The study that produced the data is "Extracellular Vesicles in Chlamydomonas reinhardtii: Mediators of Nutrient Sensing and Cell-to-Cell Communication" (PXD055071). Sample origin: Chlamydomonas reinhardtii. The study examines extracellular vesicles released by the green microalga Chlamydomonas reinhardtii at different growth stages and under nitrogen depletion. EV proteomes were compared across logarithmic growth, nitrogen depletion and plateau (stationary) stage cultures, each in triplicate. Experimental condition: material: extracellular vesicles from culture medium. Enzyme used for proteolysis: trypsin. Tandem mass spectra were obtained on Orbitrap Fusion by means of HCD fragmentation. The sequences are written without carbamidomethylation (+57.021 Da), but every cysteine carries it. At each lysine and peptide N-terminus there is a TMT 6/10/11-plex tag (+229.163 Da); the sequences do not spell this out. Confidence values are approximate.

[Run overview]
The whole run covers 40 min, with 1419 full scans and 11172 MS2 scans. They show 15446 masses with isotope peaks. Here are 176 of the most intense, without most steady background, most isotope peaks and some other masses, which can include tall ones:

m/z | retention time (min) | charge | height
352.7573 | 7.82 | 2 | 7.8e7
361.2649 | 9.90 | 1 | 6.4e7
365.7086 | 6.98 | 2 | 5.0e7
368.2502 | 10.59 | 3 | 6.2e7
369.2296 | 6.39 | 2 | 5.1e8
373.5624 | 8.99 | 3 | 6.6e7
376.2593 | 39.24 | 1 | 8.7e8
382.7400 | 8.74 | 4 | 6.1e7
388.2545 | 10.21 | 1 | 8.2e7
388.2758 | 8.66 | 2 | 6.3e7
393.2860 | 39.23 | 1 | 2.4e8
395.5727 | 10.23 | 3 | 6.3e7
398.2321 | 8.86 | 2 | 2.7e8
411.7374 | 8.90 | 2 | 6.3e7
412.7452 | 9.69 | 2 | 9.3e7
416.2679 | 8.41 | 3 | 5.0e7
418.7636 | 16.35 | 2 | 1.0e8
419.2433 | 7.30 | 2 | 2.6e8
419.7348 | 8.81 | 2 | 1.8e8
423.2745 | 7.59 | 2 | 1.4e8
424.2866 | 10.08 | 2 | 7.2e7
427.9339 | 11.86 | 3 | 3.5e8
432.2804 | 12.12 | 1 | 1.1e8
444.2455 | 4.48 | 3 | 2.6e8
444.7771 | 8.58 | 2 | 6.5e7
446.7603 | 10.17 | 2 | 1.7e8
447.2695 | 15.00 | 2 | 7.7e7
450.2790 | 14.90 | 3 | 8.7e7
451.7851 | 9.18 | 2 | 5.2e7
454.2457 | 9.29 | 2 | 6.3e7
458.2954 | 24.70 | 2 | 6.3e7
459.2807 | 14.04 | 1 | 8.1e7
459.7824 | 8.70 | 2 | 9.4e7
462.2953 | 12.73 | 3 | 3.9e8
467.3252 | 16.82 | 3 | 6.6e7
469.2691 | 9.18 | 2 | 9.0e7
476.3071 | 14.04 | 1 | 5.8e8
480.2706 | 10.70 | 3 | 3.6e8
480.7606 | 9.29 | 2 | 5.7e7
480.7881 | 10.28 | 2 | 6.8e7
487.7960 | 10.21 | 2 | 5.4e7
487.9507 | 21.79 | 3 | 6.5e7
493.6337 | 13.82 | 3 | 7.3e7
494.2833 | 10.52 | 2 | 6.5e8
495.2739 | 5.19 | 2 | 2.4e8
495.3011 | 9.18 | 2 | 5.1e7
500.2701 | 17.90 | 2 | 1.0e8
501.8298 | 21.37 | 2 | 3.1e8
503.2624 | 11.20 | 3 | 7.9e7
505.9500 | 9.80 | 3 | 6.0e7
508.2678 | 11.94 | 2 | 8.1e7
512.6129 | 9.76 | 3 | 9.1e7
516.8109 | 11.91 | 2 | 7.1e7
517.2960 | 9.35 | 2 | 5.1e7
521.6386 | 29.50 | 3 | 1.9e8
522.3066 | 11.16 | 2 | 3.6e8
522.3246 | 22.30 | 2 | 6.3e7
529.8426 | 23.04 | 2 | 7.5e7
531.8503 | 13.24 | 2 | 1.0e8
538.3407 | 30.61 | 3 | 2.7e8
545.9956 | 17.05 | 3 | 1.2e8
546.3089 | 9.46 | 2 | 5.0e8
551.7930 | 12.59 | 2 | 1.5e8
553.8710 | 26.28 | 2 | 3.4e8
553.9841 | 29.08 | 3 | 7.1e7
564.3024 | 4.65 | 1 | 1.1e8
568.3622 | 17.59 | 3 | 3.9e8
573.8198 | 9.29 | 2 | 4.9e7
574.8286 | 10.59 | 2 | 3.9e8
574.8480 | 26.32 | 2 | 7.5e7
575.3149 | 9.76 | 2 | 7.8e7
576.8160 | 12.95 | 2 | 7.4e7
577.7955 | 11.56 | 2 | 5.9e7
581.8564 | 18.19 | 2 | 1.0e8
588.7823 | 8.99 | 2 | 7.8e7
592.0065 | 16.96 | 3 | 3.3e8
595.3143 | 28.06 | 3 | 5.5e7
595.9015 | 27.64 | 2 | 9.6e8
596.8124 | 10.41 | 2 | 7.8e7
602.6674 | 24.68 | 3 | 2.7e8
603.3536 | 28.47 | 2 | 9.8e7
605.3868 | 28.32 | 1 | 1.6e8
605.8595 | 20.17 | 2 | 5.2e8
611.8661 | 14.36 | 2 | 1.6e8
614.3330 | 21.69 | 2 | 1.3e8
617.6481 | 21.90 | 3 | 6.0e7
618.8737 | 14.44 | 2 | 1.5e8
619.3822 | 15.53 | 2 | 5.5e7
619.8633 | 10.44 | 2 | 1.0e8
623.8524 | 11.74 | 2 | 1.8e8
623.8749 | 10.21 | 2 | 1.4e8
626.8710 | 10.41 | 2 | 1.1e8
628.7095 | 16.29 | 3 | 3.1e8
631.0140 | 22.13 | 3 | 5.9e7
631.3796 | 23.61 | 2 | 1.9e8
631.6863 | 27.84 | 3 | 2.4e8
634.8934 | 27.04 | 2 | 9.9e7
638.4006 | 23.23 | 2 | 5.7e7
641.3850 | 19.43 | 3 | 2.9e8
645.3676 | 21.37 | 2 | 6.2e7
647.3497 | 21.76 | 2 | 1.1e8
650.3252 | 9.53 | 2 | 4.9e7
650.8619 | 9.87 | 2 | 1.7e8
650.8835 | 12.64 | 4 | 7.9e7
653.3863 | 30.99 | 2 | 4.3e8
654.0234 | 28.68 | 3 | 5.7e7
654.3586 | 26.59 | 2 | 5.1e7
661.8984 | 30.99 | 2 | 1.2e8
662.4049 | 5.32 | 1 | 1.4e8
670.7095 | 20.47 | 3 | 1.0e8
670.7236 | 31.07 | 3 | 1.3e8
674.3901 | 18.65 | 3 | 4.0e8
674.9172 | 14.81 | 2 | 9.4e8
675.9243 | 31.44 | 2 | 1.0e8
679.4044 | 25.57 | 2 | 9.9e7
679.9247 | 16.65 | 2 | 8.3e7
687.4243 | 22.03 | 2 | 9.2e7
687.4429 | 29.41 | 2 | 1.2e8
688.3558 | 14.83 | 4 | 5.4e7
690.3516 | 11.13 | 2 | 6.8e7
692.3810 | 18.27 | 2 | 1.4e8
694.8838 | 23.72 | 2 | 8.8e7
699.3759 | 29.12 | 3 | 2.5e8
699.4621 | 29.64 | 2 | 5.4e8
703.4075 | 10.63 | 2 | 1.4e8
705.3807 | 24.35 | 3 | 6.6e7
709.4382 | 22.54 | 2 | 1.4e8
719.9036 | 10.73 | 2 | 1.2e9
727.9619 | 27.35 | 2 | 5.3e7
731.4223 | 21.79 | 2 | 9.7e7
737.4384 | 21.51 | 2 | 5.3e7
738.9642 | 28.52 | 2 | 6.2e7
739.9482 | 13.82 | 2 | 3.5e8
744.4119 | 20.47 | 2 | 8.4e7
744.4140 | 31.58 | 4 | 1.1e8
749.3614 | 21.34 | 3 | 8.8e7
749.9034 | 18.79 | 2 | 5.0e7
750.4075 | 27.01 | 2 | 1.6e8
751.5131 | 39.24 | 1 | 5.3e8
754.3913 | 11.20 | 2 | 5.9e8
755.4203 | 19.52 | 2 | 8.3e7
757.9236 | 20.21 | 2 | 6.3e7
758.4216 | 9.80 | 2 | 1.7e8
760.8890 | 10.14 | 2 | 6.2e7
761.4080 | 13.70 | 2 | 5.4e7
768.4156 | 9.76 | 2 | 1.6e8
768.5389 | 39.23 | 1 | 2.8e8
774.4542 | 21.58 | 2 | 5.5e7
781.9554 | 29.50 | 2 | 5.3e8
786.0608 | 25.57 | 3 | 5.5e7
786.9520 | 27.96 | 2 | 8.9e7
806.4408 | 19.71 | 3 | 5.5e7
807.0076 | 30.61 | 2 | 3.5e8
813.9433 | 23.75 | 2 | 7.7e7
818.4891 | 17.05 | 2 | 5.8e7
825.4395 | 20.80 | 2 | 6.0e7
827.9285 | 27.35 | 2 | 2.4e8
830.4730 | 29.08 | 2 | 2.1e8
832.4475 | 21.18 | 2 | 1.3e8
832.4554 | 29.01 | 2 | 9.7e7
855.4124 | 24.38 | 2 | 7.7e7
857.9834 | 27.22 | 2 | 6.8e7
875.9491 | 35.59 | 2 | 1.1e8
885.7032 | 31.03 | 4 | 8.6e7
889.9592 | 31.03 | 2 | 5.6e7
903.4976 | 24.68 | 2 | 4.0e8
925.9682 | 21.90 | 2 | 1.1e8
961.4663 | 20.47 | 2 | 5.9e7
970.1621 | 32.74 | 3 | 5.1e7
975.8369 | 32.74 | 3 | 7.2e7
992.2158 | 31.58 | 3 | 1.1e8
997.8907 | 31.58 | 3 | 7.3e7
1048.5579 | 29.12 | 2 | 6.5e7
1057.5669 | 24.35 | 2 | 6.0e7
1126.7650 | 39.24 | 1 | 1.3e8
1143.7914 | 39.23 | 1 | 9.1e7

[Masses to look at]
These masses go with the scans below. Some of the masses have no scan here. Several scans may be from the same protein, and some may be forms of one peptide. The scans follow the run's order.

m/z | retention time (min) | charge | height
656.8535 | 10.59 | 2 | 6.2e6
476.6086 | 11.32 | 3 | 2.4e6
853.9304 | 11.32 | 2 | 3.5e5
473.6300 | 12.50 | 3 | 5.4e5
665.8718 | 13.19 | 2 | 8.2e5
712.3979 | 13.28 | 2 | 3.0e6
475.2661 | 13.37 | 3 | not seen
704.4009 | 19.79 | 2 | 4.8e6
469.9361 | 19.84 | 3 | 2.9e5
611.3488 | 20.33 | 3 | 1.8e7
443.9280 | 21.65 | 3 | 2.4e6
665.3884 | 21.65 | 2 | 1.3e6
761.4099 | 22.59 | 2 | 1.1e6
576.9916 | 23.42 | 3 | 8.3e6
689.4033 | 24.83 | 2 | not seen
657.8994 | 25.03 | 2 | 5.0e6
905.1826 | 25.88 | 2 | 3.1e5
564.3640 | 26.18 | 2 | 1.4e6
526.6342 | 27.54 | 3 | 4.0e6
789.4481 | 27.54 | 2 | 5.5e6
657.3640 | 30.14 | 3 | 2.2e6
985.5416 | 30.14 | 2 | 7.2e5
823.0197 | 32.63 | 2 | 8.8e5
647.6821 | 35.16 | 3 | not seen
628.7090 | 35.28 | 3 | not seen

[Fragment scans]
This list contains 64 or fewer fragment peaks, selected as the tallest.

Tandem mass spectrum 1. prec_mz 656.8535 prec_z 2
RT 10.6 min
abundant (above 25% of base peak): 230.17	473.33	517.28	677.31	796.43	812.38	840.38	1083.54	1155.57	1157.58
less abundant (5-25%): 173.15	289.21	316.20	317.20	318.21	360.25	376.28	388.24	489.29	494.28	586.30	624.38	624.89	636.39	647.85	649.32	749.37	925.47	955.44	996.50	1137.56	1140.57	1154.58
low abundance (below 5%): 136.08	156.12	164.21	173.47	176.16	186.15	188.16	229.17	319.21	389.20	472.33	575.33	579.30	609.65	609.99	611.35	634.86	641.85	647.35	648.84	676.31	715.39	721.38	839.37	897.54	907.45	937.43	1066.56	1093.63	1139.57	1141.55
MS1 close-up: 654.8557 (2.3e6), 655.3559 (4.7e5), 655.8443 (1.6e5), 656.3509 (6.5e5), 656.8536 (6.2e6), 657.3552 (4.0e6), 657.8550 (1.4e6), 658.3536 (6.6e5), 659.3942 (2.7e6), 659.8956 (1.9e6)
ID: SAECYPK [high]
Source protein: CSC1/OSCA1-like cytosolic domain-containing protein (CHLRE_12g533900v5, A0A2K3D4Z7)
Peak identities: y1 376.28; y2 473.33; y3 636.39; y4 796.43; y5 925.47; y6 996.50; b1 317.20; b2 388.24; b3 517.28; b4 677.31; b5 840.38; b6 937.43; y5-H2O 907.45; a1 289.21; a2 360.25; a3 489.29; a4 649.32; a5 812.38; prec-H2O++ 647.85; immonium Y 136.08; intact tag 230.17

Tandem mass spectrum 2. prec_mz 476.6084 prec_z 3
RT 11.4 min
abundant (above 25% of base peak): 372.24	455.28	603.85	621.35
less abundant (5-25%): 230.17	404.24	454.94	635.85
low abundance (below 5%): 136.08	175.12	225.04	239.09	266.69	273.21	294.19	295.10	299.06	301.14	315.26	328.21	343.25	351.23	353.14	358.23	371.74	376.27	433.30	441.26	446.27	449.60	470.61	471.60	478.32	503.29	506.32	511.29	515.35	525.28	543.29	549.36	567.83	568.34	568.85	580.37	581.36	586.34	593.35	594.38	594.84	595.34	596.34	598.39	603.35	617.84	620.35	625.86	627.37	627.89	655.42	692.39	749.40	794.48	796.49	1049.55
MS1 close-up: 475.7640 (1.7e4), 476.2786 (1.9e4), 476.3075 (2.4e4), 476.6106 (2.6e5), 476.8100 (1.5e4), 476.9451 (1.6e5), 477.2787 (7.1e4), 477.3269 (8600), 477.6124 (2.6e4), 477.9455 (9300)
ID: IYDAGM(+15.99)KR [high]
Source protein: Uncharacterized protein (CHLRE_09g388200v5, A8IZK3)
Peak identities: y1 175.12; y2++ 266.69; y5++ 404.24; y7++ 543.29; b1 343.25; b2 506.32; b3 621.35; b4 692.39; b5 749.40; y2-NH3 515.35; y5-CH4SO++ 372.24; y7-CH4SO++ 511.29; a1 315.26; a2 478.32; a3 593.35; prec-CH4SO+++ 455.28; prec-H2O+++ 470.61; immonium Y 136.08; intact tag 230.17

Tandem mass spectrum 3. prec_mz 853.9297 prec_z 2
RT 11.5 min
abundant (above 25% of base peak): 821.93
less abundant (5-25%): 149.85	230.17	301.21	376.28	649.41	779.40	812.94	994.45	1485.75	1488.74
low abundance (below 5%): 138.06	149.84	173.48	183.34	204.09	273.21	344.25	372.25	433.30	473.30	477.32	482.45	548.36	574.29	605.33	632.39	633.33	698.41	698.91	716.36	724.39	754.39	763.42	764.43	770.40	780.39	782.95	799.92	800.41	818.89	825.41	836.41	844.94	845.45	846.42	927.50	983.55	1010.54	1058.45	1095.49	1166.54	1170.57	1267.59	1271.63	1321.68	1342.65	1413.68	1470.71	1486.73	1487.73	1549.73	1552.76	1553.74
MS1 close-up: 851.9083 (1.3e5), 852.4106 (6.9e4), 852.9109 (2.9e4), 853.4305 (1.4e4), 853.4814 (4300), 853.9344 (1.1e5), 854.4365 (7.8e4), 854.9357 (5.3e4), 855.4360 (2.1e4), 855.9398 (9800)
ID: AATCM(+15.99)YDTATK [high]
Source protein: EGF-like domain-containing protein (CHLRE_15g635950v5, A0A2K3CWF9)
Peak identities: y1 376.28; y2 477.32; y3 548.36; y4 649.41; y5 764.43; y6 927.50; b1 301.21; b2 372.25; b3 473.30; b4 633.33; b7 1058.45; y4-NH3 632.39; y7-CH4SO 1010.54; y8-CH4SO 1170.57; y10-CH4SO 1342.65; b5-CH4SO 716.36; b7-CH4SO 994.45; b9-CH4SO 1166.54; b10-CH4SO 1267.59; a1 273.21; a2 344.25; a4 605.33; prec-CH4SO++ 821.93; prec-H2O++ 844.94; intact tag 230.17; prec-H2O++ 13C 845.45

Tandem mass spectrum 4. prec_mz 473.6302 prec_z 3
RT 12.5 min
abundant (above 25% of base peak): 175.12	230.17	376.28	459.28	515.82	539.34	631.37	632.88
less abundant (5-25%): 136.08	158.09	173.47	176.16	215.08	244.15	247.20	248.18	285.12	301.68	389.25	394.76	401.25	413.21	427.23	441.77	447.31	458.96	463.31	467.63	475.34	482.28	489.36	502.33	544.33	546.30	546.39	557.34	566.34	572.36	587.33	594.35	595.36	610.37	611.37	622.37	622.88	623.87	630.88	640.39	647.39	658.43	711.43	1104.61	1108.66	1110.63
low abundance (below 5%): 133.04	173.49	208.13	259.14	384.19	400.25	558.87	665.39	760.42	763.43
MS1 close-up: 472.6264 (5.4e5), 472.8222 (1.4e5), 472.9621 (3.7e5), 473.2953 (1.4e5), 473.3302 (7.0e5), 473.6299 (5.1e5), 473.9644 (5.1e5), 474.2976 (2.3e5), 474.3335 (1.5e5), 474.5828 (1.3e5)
ID: KSGGIETLR [medium] / KSGGEITLR [very low]
Source protein: Phosphoenolpyruvate carboxylase 1 (Ppc1, P81831), if the peptide is right
Peak identities (top candidate): y1 175.12; y3 389.25; y5 631.37; b4++ 394.76; b6++ 515.82; b7++ 566.34; b8++ 622.88; y1-NH3 158.09; b7-H2O++ 557.34; prec-H2O+++ 467.63; intact tag 230.17

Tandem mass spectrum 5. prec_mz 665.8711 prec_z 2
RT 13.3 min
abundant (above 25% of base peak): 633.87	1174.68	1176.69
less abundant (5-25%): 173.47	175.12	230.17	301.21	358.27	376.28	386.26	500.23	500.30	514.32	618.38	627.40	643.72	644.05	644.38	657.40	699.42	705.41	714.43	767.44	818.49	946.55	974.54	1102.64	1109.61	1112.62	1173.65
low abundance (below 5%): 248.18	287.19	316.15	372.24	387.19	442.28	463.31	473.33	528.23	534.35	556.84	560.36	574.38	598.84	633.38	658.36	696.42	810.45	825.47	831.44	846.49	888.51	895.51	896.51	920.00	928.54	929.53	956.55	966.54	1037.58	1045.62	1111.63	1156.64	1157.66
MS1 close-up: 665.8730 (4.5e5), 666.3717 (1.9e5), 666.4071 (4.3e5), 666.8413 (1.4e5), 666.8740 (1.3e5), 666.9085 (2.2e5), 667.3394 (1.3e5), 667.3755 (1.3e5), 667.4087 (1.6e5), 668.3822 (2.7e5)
ID: AAQPVEAM(+15.99)LR [fairly high]
Source protein: RRM domain-containing protein (CHLRE_06g280475v5, A0A2K3DPK2)
Peak identities: y1 175.12; y7 831.44; b1 301.21; b2 372.24; b3 500.30; b5 696.42; b6 825.47; b7 896.51; b9 1156.64; y4-CH4SO 442.28; y7-CH4SO 767.44; y8-CH4SO 895.51; y9-CH4SO 966.54; prec-CH4SO++ 633.87; intact tag 230.17

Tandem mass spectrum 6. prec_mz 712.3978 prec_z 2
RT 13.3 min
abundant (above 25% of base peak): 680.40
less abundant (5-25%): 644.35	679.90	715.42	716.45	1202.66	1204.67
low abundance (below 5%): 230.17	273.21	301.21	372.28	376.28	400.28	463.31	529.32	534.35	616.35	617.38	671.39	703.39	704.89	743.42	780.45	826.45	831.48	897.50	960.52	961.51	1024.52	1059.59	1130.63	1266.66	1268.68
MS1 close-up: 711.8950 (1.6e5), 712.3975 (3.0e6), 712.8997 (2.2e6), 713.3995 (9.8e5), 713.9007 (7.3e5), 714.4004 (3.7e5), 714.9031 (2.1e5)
ID: AVEDVM(+15.99)ASK [high]
Source protein: 30S ribosomal protein 3, chloroplastic (CHLRE_02g083950v5, A8I8A3)
Peak identities: y1 376.28; y2 463.31; y3 534.35; y5 780.45; y7 1024.52; b1 301.21; b2 400.28; b3 529.32; b4 644.35; b5 743.42; y4-CH4SO 617.38; y5-CH4SO 716.45; y6-CH4SO 831.48; y7-CH4SO 960.52; y8-CH4SO 1059.59; b6-CH4SO 826.45; b7-CH4SO 897.50; a1 273.21; a2 372.28; a4 616.35; a5 715.42; prec-CH4SO++ 680.40; prec-H2O++ 703.39; intact tag 230.17

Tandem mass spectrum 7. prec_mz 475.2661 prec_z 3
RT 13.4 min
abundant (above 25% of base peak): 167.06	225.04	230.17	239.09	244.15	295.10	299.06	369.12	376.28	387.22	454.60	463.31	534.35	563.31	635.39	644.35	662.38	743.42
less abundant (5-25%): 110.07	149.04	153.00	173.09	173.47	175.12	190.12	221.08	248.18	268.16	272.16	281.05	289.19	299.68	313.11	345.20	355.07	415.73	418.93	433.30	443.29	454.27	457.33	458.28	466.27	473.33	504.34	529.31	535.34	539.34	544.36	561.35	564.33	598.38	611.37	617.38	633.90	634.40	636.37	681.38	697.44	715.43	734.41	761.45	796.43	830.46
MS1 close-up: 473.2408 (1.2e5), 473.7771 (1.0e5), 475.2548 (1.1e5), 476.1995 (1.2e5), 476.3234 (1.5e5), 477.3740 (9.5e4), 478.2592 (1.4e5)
Same neutral mass as scan 6, at another charge and at about the same time. Shared peaks include scan 6's b3, b4, b5, y1, y2 and y3.
ID: AVEDVM(+15.99)ASK [high]
Source protein: 30S ribosomal protein 3, chloroplastic (CHLRE_02g083950v5, A8I8A3)
Peak identities: y1 376.28; y2 463.31; y3 534.35; y4 681.38; b3 529.31; b4 644.35; b5 743.42; y4-CH4SO 617.38; intact tag 230.17

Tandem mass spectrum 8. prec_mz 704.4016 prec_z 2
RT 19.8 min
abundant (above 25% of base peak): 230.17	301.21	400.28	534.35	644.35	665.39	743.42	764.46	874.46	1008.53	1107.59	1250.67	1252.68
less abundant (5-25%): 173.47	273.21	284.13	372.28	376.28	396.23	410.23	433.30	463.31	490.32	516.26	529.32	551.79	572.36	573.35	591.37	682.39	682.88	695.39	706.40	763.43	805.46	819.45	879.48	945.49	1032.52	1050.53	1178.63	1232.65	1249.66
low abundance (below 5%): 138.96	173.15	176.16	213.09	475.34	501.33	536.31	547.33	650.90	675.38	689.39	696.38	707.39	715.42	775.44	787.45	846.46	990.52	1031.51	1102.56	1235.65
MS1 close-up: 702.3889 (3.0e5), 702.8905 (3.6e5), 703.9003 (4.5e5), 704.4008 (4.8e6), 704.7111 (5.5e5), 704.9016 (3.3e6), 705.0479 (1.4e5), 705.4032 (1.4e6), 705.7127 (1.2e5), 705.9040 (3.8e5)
Against scan 7, this peptide measures about 15.99 Da lighter. The peaks in common include that scan's b3, b4, b5, y1, y2 and y3. Moved by the same mass: that scan's y4 to 665.39.
ID: AVEDVMASK [high]
Source protein: 30S ribosomal protein 3, chloroplastic (CHLRE_02g083950v5, A8I8A3)
Peak identities: y1 376.28; y2 463.31; y3 534.35; y4 665.39; y5 764.46; y6 879.48; y7 1008.53; y8 1107.59; b1 301.21; b2 400.28; b3 529.32; b4 644.35; b5 743.42; b6 874.46; b7 945.49; b8 1032.52; y7-H2O 990.52; a1 273.21; a2 372.28; a3 501.33; a5 715.42; a6 846.46; prec-H2O++ 695.39; intact tag 230.17

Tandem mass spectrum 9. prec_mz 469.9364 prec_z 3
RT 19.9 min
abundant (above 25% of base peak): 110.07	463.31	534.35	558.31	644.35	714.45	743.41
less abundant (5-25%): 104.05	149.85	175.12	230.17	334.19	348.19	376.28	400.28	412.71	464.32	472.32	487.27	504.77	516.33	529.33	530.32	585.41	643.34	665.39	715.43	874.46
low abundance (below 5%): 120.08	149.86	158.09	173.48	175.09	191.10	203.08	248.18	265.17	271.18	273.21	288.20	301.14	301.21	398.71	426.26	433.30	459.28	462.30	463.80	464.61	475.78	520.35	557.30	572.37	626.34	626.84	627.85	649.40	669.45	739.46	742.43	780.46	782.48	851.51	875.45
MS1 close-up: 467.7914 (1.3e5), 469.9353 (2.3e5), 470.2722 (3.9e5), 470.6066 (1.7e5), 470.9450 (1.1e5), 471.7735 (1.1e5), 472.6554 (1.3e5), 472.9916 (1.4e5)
The same neutral mass as scan 8, at another charge and at about the same time. Recurring here: scan 8's b2, b4, b5, b6, y1, y2, y3 and y4.
ID: AVEDVMASK [high]
Source protein: 30S ribosomal protein 3, chloroplastic (CHLRE_02g083950v5, A8I8A3)
Peak identities: y1 376.28; y2 463.31; y3 534.35; y4 665.39; y7++ 504.77; b1 301.21; b2 400.28; b4 644.35; b5 743.41; b6 874.46; y3-H2O 516.33; b4-H2O 626.34; a1 273.21; internal MA-CO 175.09; internal MA 203.08; immonium M 104.05; intact tag 230.17

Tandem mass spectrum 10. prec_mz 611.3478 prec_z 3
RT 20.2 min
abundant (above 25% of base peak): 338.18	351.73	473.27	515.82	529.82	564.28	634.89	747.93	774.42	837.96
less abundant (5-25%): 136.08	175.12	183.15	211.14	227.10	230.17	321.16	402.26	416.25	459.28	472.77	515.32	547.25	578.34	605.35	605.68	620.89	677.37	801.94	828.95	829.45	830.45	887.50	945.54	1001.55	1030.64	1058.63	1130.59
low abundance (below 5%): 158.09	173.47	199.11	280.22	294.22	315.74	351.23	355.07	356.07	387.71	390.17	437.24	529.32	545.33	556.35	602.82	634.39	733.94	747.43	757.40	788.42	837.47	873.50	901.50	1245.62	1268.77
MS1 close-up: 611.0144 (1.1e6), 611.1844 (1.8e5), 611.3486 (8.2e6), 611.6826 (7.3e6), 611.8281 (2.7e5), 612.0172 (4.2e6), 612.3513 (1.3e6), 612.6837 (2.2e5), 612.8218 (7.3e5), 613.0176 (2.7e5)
ID: KDENIPLPEYR [high]
Source protein: 30S ribosomal protein 3, chloroplastic (CHLRE_02g083950v5, A8I8A3)
Peak identities: y1 175.12; y2 338.18; y4 564.28; y5 677.37; y6 774.42; y6++ 387.71; y7 887.50; y8 1001.55; y9 1130.59; y10 1245.62; b1++ 294.22; b2++ 351.73; b3++ 416.25; b4 945.54; b4++ 473.27; b5 1058.63; b5++ 529.82; b6++ 578.34; b7 1268.77; b7++ 634.89; b9++ 747.93; y1-NH3 158.09; y2-NH3 321.16; y4-NH3 547.25; a5 1030.64; prec-H2O+++ 605.35; prec-NH3+++ 605.68; internal IP-CO 183.15; internal PE-CO 199.11; internal IP 211.14; internal PE 227.10; internal PEY 390.17; internal PLPE 437.24; immonium Y 136.08; intact tag 230.17

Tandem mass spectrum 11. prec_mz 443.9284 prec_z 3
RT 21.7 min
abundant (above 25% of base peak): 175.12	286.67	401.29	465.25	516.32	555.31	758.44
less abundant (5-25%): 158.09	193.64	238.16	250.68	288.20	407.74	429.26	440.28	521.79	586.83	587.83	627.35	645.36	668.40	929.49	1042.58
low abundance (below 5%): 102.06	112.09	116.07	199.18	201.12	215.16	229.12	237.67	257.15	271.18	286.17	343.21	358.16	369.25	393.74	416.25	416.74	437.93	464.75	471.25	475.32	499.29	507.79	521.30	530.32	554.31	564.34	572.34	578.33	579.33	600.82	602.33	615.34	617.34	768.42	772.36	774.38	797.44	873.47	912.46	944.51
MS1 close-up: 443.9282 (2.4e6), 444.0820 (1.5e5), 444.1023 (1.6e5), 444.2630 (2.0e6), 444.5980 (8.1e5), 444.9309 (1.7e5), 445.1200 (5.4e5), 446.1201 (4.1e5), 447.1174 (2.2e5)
ID: RADLEDLIR [high]
Source protein: CSC1/OSCA1-like cytosolic domain-containing protein (CHLRE_12g533900v5, A0A2K3D4Z7)
Peak identities: y1 175.12; y2 288.20; y3 401.29; y4 516.32; y5 645.36; y6 758.44; y7 873.47; y8 944.51; b1++ 193.64; b3 572.34; b3++ 286.67; b4++ 343.21; b5++ 407.74; b6 929.49; b6++ 465.25; b7 1042.58; b7++ 521.79; b8++ 578.33; y1-NH3 158.09; y2-NH3 271.18; y4-NH3 499.29; y5-H2O 627.35; b2-NH3 440.28; b3-NH3 555.31; b4-NH3 668.40; b5-NH3 797.44; b6-NH3 912.46; prec-H2O+++ 437.93; internal DL-CO 201.12; internal DL 229.12; internal DLE 358.16; internal LEDL 471.25; immonium E 102.06; immonium R-NH3 112.09

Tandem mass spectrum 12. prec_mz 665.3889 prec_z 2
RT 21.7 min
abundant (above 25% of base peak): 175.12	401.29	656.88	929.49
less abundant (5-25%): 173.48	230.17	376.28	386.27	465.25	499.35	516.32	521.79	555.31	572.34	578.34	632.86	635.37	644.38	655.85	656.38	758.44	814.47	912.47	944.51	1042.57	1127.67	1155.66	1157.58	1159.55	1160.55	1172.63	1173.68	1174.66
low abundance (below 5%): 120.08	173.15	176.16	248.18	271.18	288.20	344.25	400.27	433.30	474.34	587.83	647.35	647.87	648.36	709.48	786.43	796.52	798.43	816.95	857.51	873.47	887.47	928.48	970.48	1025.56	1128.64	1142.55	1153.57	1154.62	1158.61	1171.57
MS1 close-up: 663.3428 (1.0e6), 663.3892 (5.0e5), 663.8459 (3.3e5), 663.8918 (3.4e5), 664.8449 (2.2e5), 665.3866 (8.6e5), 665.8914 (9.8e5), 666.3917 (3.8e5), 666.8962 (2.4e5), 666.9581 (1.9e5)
The same neutral mass as scan 11, in a different charge state and at about the same time. The peaks in common include scan 11's b8++, y1, y2, y3, y4, y6, y7 and y8.
ID: RADLEDLIR [high]
Source protein: CSC1/OSCA1-like cytosolic domain-containing protein (CHLRE_12g533900v5, A0A2K3D4Z7)
Peak identities: y1 175.12; y2 288.20; y3 401.29; y4 516.32; y6 758.44; y7 873.47; y8 944.51; b1 386.27; b3 572.34; b5 814.47; b6 929.49; b6++ 465.25; b7 1042.57; b7++ 521.79; b8 1155.66; b8++ 578.34; y2-NH3 271.18; b3-NH3 555.31; b6-NH3 912.47; b7-NH3 1025.56; prec-H2O++ 656.38; prec-NH3++ 656.88; intact tag 230.17

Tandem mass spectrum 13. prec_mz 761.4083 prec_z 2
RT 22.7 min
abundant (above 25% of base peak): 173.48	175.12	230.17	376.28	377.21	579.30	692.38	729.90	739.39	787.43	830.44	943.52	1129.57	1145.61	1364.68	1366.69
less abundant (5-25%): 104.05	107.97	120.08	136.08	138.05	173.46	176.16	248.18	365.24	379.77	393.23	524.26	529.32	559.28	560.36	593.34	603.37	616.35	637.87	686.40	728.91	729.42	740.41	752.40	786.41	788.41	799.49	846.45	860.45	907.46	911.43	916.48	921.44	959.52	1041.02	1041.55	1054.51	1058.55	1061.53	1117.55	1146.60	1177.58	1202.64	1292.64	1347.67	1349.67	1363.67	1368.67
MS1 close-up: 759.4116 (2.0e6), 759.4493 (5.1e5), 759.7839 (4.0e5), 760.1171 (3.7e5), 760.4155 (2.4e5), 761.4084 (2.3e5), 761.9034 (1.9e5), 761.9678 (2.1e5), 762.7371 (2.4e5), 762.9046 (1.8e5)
ID: YADLPGIADTTR [high]
Source protein: EGF-like domain-containing protein (CHLRE_03g204050v5, A0A2K3DZ76)
Peak identities: y1 175.12; y3 377.21; y8 830.44; y9 943.52; y10 1058.55; y11 1129.57; b1 393.23; b3 579.30; b4 692.38; b6 846.45; b9 1145.61; a1 365.24; prec-H2O++ 752.40; immonium Y 136.08; intact tag 230.17

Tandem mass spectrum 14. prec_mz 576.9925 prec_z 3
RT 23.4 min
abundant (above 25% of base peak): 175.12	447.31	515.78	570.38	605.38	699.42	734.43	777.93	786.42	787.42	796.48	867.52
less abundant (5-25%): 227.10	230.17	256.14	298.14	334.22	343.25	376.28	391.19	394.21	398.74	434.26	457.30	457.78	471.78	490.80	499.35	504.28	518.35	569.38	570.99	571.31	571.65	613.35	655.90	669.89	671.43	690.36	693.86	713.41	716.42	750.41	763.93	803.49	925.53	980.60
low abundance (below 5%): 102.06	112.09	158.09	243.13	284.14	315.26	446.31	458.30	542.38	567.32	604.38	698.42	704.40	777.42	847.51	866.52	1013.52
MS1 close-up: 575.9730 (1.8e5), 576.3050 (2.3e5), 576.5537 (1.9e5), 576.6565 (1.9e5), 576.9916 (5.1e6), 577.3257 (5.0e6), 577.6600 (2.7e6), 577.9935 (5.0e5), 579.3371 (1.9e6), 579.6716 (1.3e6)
ID: INLESRPWISER [high]
Source protein: 30S ribosomal protein 3, chloroplastic (CHLRE_02g083950v5, A8I8A3)
Peak identities: y1 175.12; y3 391.19; y4 504.28; y5 690.36; y6++ 394.21; y8++ 515.78; y11++ 693.86; b1 343.25; b2 457.30; b3 570.38; b4 699.42; b6++ 471.78; b8++ 613.35; b9++ 669.89; b10++ 713.41; b11++ 777.93; y1-NH3 158.09; y8-NH3 1013.52; b6-NH3 925.53; b10-H2O++ 704.40; a1 315.26; a3 542.38; a4 671.43; prec-H2O+++ 570.99; internal LE 243.13; internal PW-CO 256.14; internal PW 284.14; immonium E 102.06; immonium R-NH3 112.09; intact tag 230.17

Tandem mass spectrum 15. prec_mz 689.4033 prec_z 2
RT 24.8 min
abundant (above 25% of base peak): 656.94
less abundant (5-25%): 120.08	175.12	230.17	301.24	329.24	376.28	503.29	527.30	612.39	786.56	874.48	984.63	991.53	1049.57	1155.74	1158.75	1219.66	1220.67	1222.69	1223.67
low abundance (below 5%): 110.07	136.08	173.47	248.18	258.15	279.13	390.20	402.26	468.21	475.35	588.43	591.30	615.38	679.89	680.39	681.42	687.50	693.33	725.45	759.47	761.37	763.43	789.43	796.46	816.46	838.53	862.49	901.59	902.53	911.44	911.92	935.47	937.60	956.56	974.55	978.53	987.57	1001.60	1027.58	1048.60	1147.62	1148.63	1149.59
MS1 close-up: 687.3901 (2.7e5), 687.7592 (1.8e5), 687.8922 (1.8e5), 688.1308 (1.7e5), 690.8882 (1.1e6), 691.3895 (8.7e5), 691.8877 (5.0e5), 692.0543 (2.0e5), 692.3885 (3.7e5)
ID: VAAYEVEVLR [high]
Source protein: NADPH--hemoprotein reductase (CHLRE_01g039350v5, A0A2K3E7B7)
Peak identities: y1 175.12; y5 615.38; y8 978.53; y9 1049.57; b1 329.24; b5 763.43; b6 862.49; b7 991.53; a1 301.24; prec-H2O++ 680.39; immonium Y 136.08; intact tag 230.17

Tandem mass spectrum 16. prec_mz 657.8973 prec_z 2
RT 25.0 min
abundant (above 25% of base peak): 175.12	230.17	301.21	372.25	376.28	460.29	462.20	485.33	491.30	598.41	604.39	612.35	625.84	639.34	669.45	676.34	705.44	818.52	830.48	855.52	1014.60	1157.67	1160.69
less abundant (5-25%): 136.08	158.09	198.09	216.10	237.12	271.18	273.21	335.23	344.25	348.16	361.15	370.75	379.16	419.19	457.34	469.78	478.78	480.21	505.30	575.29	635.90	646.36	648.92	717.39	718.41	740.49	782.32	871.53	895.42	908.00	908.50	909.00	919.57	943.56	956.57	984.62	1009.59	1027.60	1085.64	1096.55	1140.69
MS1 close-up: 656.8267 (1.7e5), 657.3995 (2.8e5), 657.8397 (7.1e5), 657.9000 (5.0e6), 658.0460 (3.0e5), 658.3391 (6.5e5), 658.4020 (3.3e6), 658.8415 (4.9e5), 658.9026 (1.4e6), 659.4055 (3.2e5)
ID: AALLAADTALR [fairly high]
Source protein: Uncharacterized protein (CHLRE_03g197300v5, A0A2K3DYT9)
Peak identities: y1 175.12; y4 460.29; y6 646.36; y7 717.39; y8 830.48; y9 943.56; y10 1014.60; b1 301.21; b2 372.25; b3 485.33; b4 598.41; b5 669.45; b6 740.49; b7 855.52; b8 956.57; b9 1027.60; b10 1140.69; y1-NH3 158.09; y2-NH3 271.18; b9-H2O 1009.59; a1 273.21; a2 344.25; a3 457.34; intact tag 230.17

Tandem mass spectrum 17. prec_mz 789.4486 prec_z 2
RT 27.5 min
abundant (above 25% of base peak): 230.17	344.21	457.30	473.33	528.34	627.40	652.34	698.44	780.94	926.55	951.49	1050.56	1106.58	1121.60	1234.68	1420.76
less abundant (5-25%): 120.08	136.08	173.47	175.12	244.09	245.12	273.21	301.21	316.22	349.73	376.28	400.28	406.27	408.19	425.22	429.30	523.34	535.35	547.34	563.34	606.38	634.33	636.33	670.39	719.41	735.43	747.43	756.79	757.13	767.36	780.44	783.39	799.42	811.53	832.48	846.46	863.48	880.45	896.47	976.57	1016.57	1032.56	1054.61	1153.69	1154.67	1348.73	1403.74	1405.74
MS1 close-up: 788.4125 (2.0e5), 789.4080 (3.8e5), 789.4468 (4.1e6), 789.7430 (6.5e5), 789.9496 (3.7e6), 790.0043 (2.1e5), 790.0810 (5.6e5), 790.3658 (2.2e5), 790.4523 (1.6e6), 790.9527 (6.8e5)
ID: NLAVAIDQVYSR [high]
Source protein: 30S ribosomal protein 3, chloroplastic (CHLRE_02g083950v5, A8I8A3)
Peak identities: y1 175.12; y3 425.22; y5 652.34; y7 880.45; y8 951.49; y9 1050.56; y10 1121.60; y11 1234.68; b1 344.21; b2 457.30; b3 528.34; b4 627.40; b5 698.44; b6 811.53; b7 926.55; b8 1054.61; b9 1153.69; y2-NH3 245.12; y3-NH3 408.19; y5-H2O 634.33; a1 316.22; a2 429.30; prec-H2O++ 780.44; prec-NH3++ 780.94; internal DQ 244.09; immonium Y 136.08; intact tag 230.17

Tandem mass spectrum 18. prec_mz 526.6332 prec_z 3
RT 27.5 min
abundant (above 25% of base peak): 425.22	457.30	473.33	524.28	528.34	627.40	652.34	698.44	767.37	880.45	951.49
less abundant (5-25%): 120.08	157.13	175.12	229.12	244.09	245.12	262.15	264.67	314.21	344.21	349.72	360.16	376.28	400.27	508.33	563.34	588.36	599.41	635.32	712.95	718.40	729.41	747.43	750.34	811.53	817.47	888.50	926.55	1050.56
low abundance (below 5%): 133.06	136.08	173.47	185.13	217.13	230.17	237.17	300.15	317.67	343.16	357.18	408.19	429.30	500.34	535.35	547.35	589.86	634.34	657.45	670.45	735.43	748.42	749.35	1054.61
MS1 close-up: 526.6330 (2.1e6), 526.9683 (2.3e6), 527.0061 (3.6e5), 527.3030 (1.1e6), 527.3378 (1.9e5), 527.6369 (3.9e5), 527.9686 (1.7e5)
The same neutral mass as scan 17, at another charge and at about the same time. The peaks in common include scan 17's b7, b8, y1, y3, y5, y7, y8 and y9.
ID: NLAVAIDQVYSR [high]
Source protein: 30S ribosomal protein 3, chloroplastic (CHLRE_02g083950v5, A8I8A3)
Peak identities: y1 175.12; y2 262.15; y3 425.22; y4 524.28; y5 652.34; y6 767.37; y7 880.45; y8 951.49; y9 1050.56; b1 344.21; b2 457.30; b3 528.34; b4 627.40; b5 698.44; b6 811.53; b7 926.55; b8 1054.61; y2-NH3 245.12; y3-NH3 408.19; y5-H2O 634.34; y5-NH3 635.32; y5-H2O++ 317.67; y6-H2O 749.35; y6-NH3 750.34; a2 429.30; a3 500.34; a4 599.41; a5 670.45; internal LA-CO 157.13; internal LA 185.13; internal ID 229.12; internal DQ 244.09; internal AID 300.15; internal DQV 343.16; internal IDQ 357.18; immonium Y 136.08; intact tag 230.17

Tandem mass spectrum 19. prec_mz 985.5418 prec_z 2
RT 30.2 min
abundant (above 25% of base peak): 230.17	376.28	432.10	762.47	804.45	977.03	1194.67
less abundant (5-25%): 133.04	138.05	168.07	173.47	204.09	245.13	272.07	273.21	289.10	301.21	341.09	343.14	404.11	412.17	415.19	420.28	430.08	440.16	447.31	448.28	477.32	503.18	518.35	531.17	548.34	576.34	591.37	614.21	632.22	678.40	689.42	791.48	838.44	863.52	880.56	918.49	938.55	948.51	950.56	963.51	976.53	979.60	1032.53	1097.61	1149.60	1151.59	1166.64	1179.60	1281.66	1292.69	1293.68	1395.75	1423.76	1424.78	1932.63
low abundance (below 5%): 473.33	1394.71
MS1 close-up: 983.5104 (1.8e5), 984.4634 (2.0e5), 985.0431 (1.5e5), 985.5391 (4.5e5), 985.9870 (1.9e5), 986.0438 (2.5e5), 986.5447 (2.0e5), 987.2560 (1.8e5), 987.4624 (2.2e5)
ID: AFQLDNNFLSNTK [high]
Source protein: Glyoxal or galactose oxidase (CHLRE_16g657250v5, A0A2K3CTA9)
Peak identities: y1 376.28; y2 477.32; y3 591.37; y4 678.40; y5 791.48; y6 938.55; y8 1166.64; y9 1281.66; b1 301.21; b2 448.28; b3 576.34; b4 689.42; b5 804.45; b6 918.49; b7 1032.53; b8 1179.60; b9 1292.69; y8-NH3 1149.60; a1 273.21; a2 420.28; a3 548.34; prec-H2O++ 976.53; prec-NH3++ 977.03; intact tag 230.17

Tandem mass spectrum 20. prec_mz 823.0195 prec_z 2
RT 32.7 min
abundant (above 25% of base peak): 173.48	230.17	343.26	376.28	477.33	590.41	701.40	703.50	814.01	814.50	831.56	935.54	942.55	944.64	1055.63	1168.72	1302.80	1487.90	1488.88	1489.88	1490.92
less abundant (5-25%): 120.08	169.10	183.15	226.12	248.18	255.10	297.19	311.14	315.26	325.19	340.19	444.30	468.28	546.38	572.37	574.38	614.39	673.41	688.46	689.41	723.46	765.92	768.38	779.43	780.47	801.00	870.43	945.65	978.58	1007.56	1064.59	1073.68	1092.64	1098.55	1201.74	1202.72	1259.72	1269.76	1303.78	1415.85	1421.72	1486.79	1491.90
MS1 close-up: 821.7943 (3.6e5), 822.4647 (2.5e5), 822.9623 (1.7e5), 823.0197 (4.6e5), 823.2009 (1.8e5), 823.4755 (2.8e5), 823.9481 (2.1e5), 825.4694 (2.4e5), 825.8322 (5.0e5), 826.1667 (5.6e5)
ID: ITQELQILTK [high]
Source protein: Microtubule nucleation factor SSNA1 (SSNA1, Q9XF62)
Peak identities: y1 376.28; y2 477.33; y3 590.41; y4 703.50; y5 831.56; y6 944.64; y7 1073.68; y8 1201.74; y9 1302.80; b1 343.26; b2 444.30; b3 572.37; b4 701.40; b6 942.55; b7 1055.63; b8 1168.72; b9 1269.76; a1 315.26; a4 673.41; prec-H2O++ 814.01; prec-NH3++ 814.50; intact tag 230.17

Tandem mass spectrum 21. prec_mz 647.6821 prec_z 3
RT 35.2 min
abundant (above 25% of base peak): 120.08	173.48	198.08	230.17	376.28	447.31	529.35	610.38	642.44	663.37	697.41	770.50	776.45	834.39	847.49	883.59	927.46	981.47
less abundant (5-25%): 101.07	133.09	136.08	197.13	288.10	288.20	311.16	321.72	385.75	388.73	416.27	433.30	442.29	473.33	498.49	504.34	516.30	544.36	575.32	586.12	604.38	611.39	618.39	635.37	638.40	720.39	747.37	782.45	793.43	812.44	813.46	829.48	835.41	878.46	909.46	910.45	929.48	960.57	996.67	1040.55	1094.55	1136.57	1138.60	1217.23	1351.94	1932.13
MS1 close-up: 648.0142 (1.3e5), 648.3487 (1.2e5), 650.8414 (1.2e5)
ID: TQGFLALFSGDTGEIR [high]
Source protein: RuvB-like helicase (CHLRE_10g442700v5, A8II71)
Peak identities: y2 288.20; y5 575.32; y7 747.37; y8 834.39; y9 981.47; y10 1094.55; b3 516.30; b4 663.37; b5 776.45; b6 847.49; b7 960.57; b6-H2O 829.48; a4 635.37; immonium Q 101.07; immonium F 120.08; intact tag 230.17

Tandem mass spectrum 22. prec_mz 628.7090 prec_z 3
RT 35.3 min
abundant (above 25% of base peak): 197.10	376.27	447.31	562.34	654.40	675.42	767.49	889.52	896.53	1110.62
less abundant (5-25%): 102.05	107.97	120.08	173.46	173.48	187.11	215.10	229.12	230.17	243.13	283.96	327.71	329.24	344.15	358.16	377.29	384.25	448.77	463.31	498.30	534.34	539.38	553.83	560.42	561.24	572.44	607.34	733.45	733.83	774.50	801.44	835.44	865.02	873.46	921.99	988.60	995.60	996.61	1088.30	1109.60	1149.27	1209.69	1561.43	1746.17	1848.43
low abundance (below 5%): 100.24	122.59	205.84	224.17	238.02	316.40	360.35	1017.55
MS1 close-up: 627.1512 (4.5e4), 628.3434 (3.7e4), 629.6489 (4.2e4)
ID: VPIDLEVDVLDAK [high]
Source protein: CSC1/OSCA1-like cytosolic domain-containing protein (CHLRE_12g533900v5, A0A2K3D4Z7)
Peak identities: y1 376.27; y2 447.31; y3 562.34; y4 675.42; y6 889.52; b1 329.24; b3 539.38; b4 654.40; b5 767.49; b6 896.53; b7 995.60; b8 1110.62; b9 1209.69; internal VD-CO 187.11; internal VD 215.10; internal ID 229.12; internal LE 243.13; internal EVD 344.15; immonium E 102.05; intact tag 230.17; b7 13C 996.61

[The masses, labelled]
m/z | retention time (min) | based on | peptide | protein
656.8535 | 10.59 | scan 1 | SAECYPK | CSC1/OSCA1-like cytosolic domain-containing protein (A0A2K3D4Z7)
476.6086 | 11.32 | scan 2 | IYDAGM(+15.99)KR | Uncharacterized protein (A8IZK3)
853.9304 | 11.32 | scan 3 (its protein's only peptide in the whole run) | AATCM(+15.99)YDTATK | EGF-like domain-containing protein (A0A2K3CWF9) (rests on one peptide)
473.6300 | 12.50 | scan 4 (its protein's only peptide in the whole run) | KSGGIETLR (uncertain) | Ppc1, if the peptide is right (rests on one peptide)
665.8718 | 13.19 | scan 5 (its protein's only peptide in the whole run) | AAQPVEAM(+15.99)LR | RRM domain-containing protein (A0A2K3DPK2) (rests on one peptide)
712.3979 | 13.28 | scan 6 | AVEDVM(+15.99)ASK | 30S ribosomal protein 3, chloroplastic (A8I8A3)
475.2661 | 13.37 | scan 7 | AVEDVM(+15.99)ASK | 30S ribosomal protein 3, chloroplastic (A8I8A3)
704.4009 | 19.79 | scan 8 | AVEDVMASK | 30S ribosomal protein 3, chloroplastic (A8I8A3)
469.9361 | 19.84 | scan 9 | AVEDVMASK | 30S ribosomal protein 3, chloroplastic (A8I8A3)
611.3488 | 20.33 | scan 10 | KDENIPLPEYR | 30S ribosomal protein 3, chloroplastic (A8I8A3)
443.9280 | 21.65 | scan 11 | RADLEDLIR | CSC1/OSCA1-like cytosolic domain-containing protein (A0A2K3D4Z7)
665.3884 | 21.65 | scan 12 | RADLEDLIR | CSC1/OSCA1-like cytosolic domain-containing protein (A0A2K3D4Z7)
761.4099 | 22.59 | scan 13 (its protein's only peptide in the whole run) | YADLPGIADTTR | EGF-like domain-containing protein (A0A2K3DZ76) (rests on one peptide)
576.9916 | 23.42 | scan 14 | INLESRPWISER | 30S ribosomal protein 3, chloroplastic (A8I8A3)
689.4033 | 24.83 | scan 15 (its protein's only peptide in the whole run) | VAAYEVEVLR | NADPH--hemoprotein reductase (A0A2K3E7B7) (rests on one peptide)
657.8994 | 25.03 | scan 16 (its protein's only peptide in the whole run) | AALLAADTALR | Uncharacterized protein (A0A2K3DYT9) (rests on one peptide)
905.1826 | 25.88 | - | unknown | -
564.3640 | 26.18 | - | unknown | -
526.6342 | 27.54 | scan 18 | NLAVAIDQVYSR | 30S ribosomal protein 3, chloroplastic (A8I8A3)
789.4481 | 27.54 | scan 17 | NLAVAIDQVYSR | 30S ribosomal protein 3, chloroplastic (A8I8A3)
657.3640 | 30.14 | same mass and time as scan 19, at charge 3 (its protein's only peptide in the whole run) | AFQLDNNFLSNTK | Glyoxal or galactose oxidase (A0A2K3CTA9) (rests on one peptide)
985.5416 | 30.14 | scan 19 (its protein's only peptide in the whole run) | AFQLDNNFLSNTK | Glyoxal or galactose oxidase (A0A2K3CTA9) (rests on one peptide)
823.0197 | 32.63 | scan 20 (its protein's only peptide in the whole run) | ITQELQILTK | SSNA1 (rests on one peptide)
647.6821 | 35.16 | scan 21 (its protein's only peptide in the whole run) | TQGFLALFSGDTGEIR | RuvB-like helicase (A8II71) (rests on one peptide)
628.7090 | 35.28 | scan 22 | VPIDLEVDVLDAK | CSC1/OSCA1-like cytosolic domain-containing protein (A0A2K3D4Z7)

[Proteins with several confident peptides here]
- Scans 1, 11, 12 and 22: 3 peptides of CSC1/OSCA1-like cytosolic domain-containing protein (CHLRE_12g533900v5, A0A2K3D4Z7). These scans cover residues 283-302 and 305-313 of its 1028 residues.
- Scans 6, 7, 8, 9, 10, 14, 17 and 18: 4 peptides of 30S ribosomal protein 3, chloroplastic (CHLRE_02g083950v5, A8I8A3). These scans cover residues 105-113, 194-204, 213-224 and 247-258 of its 298 residues.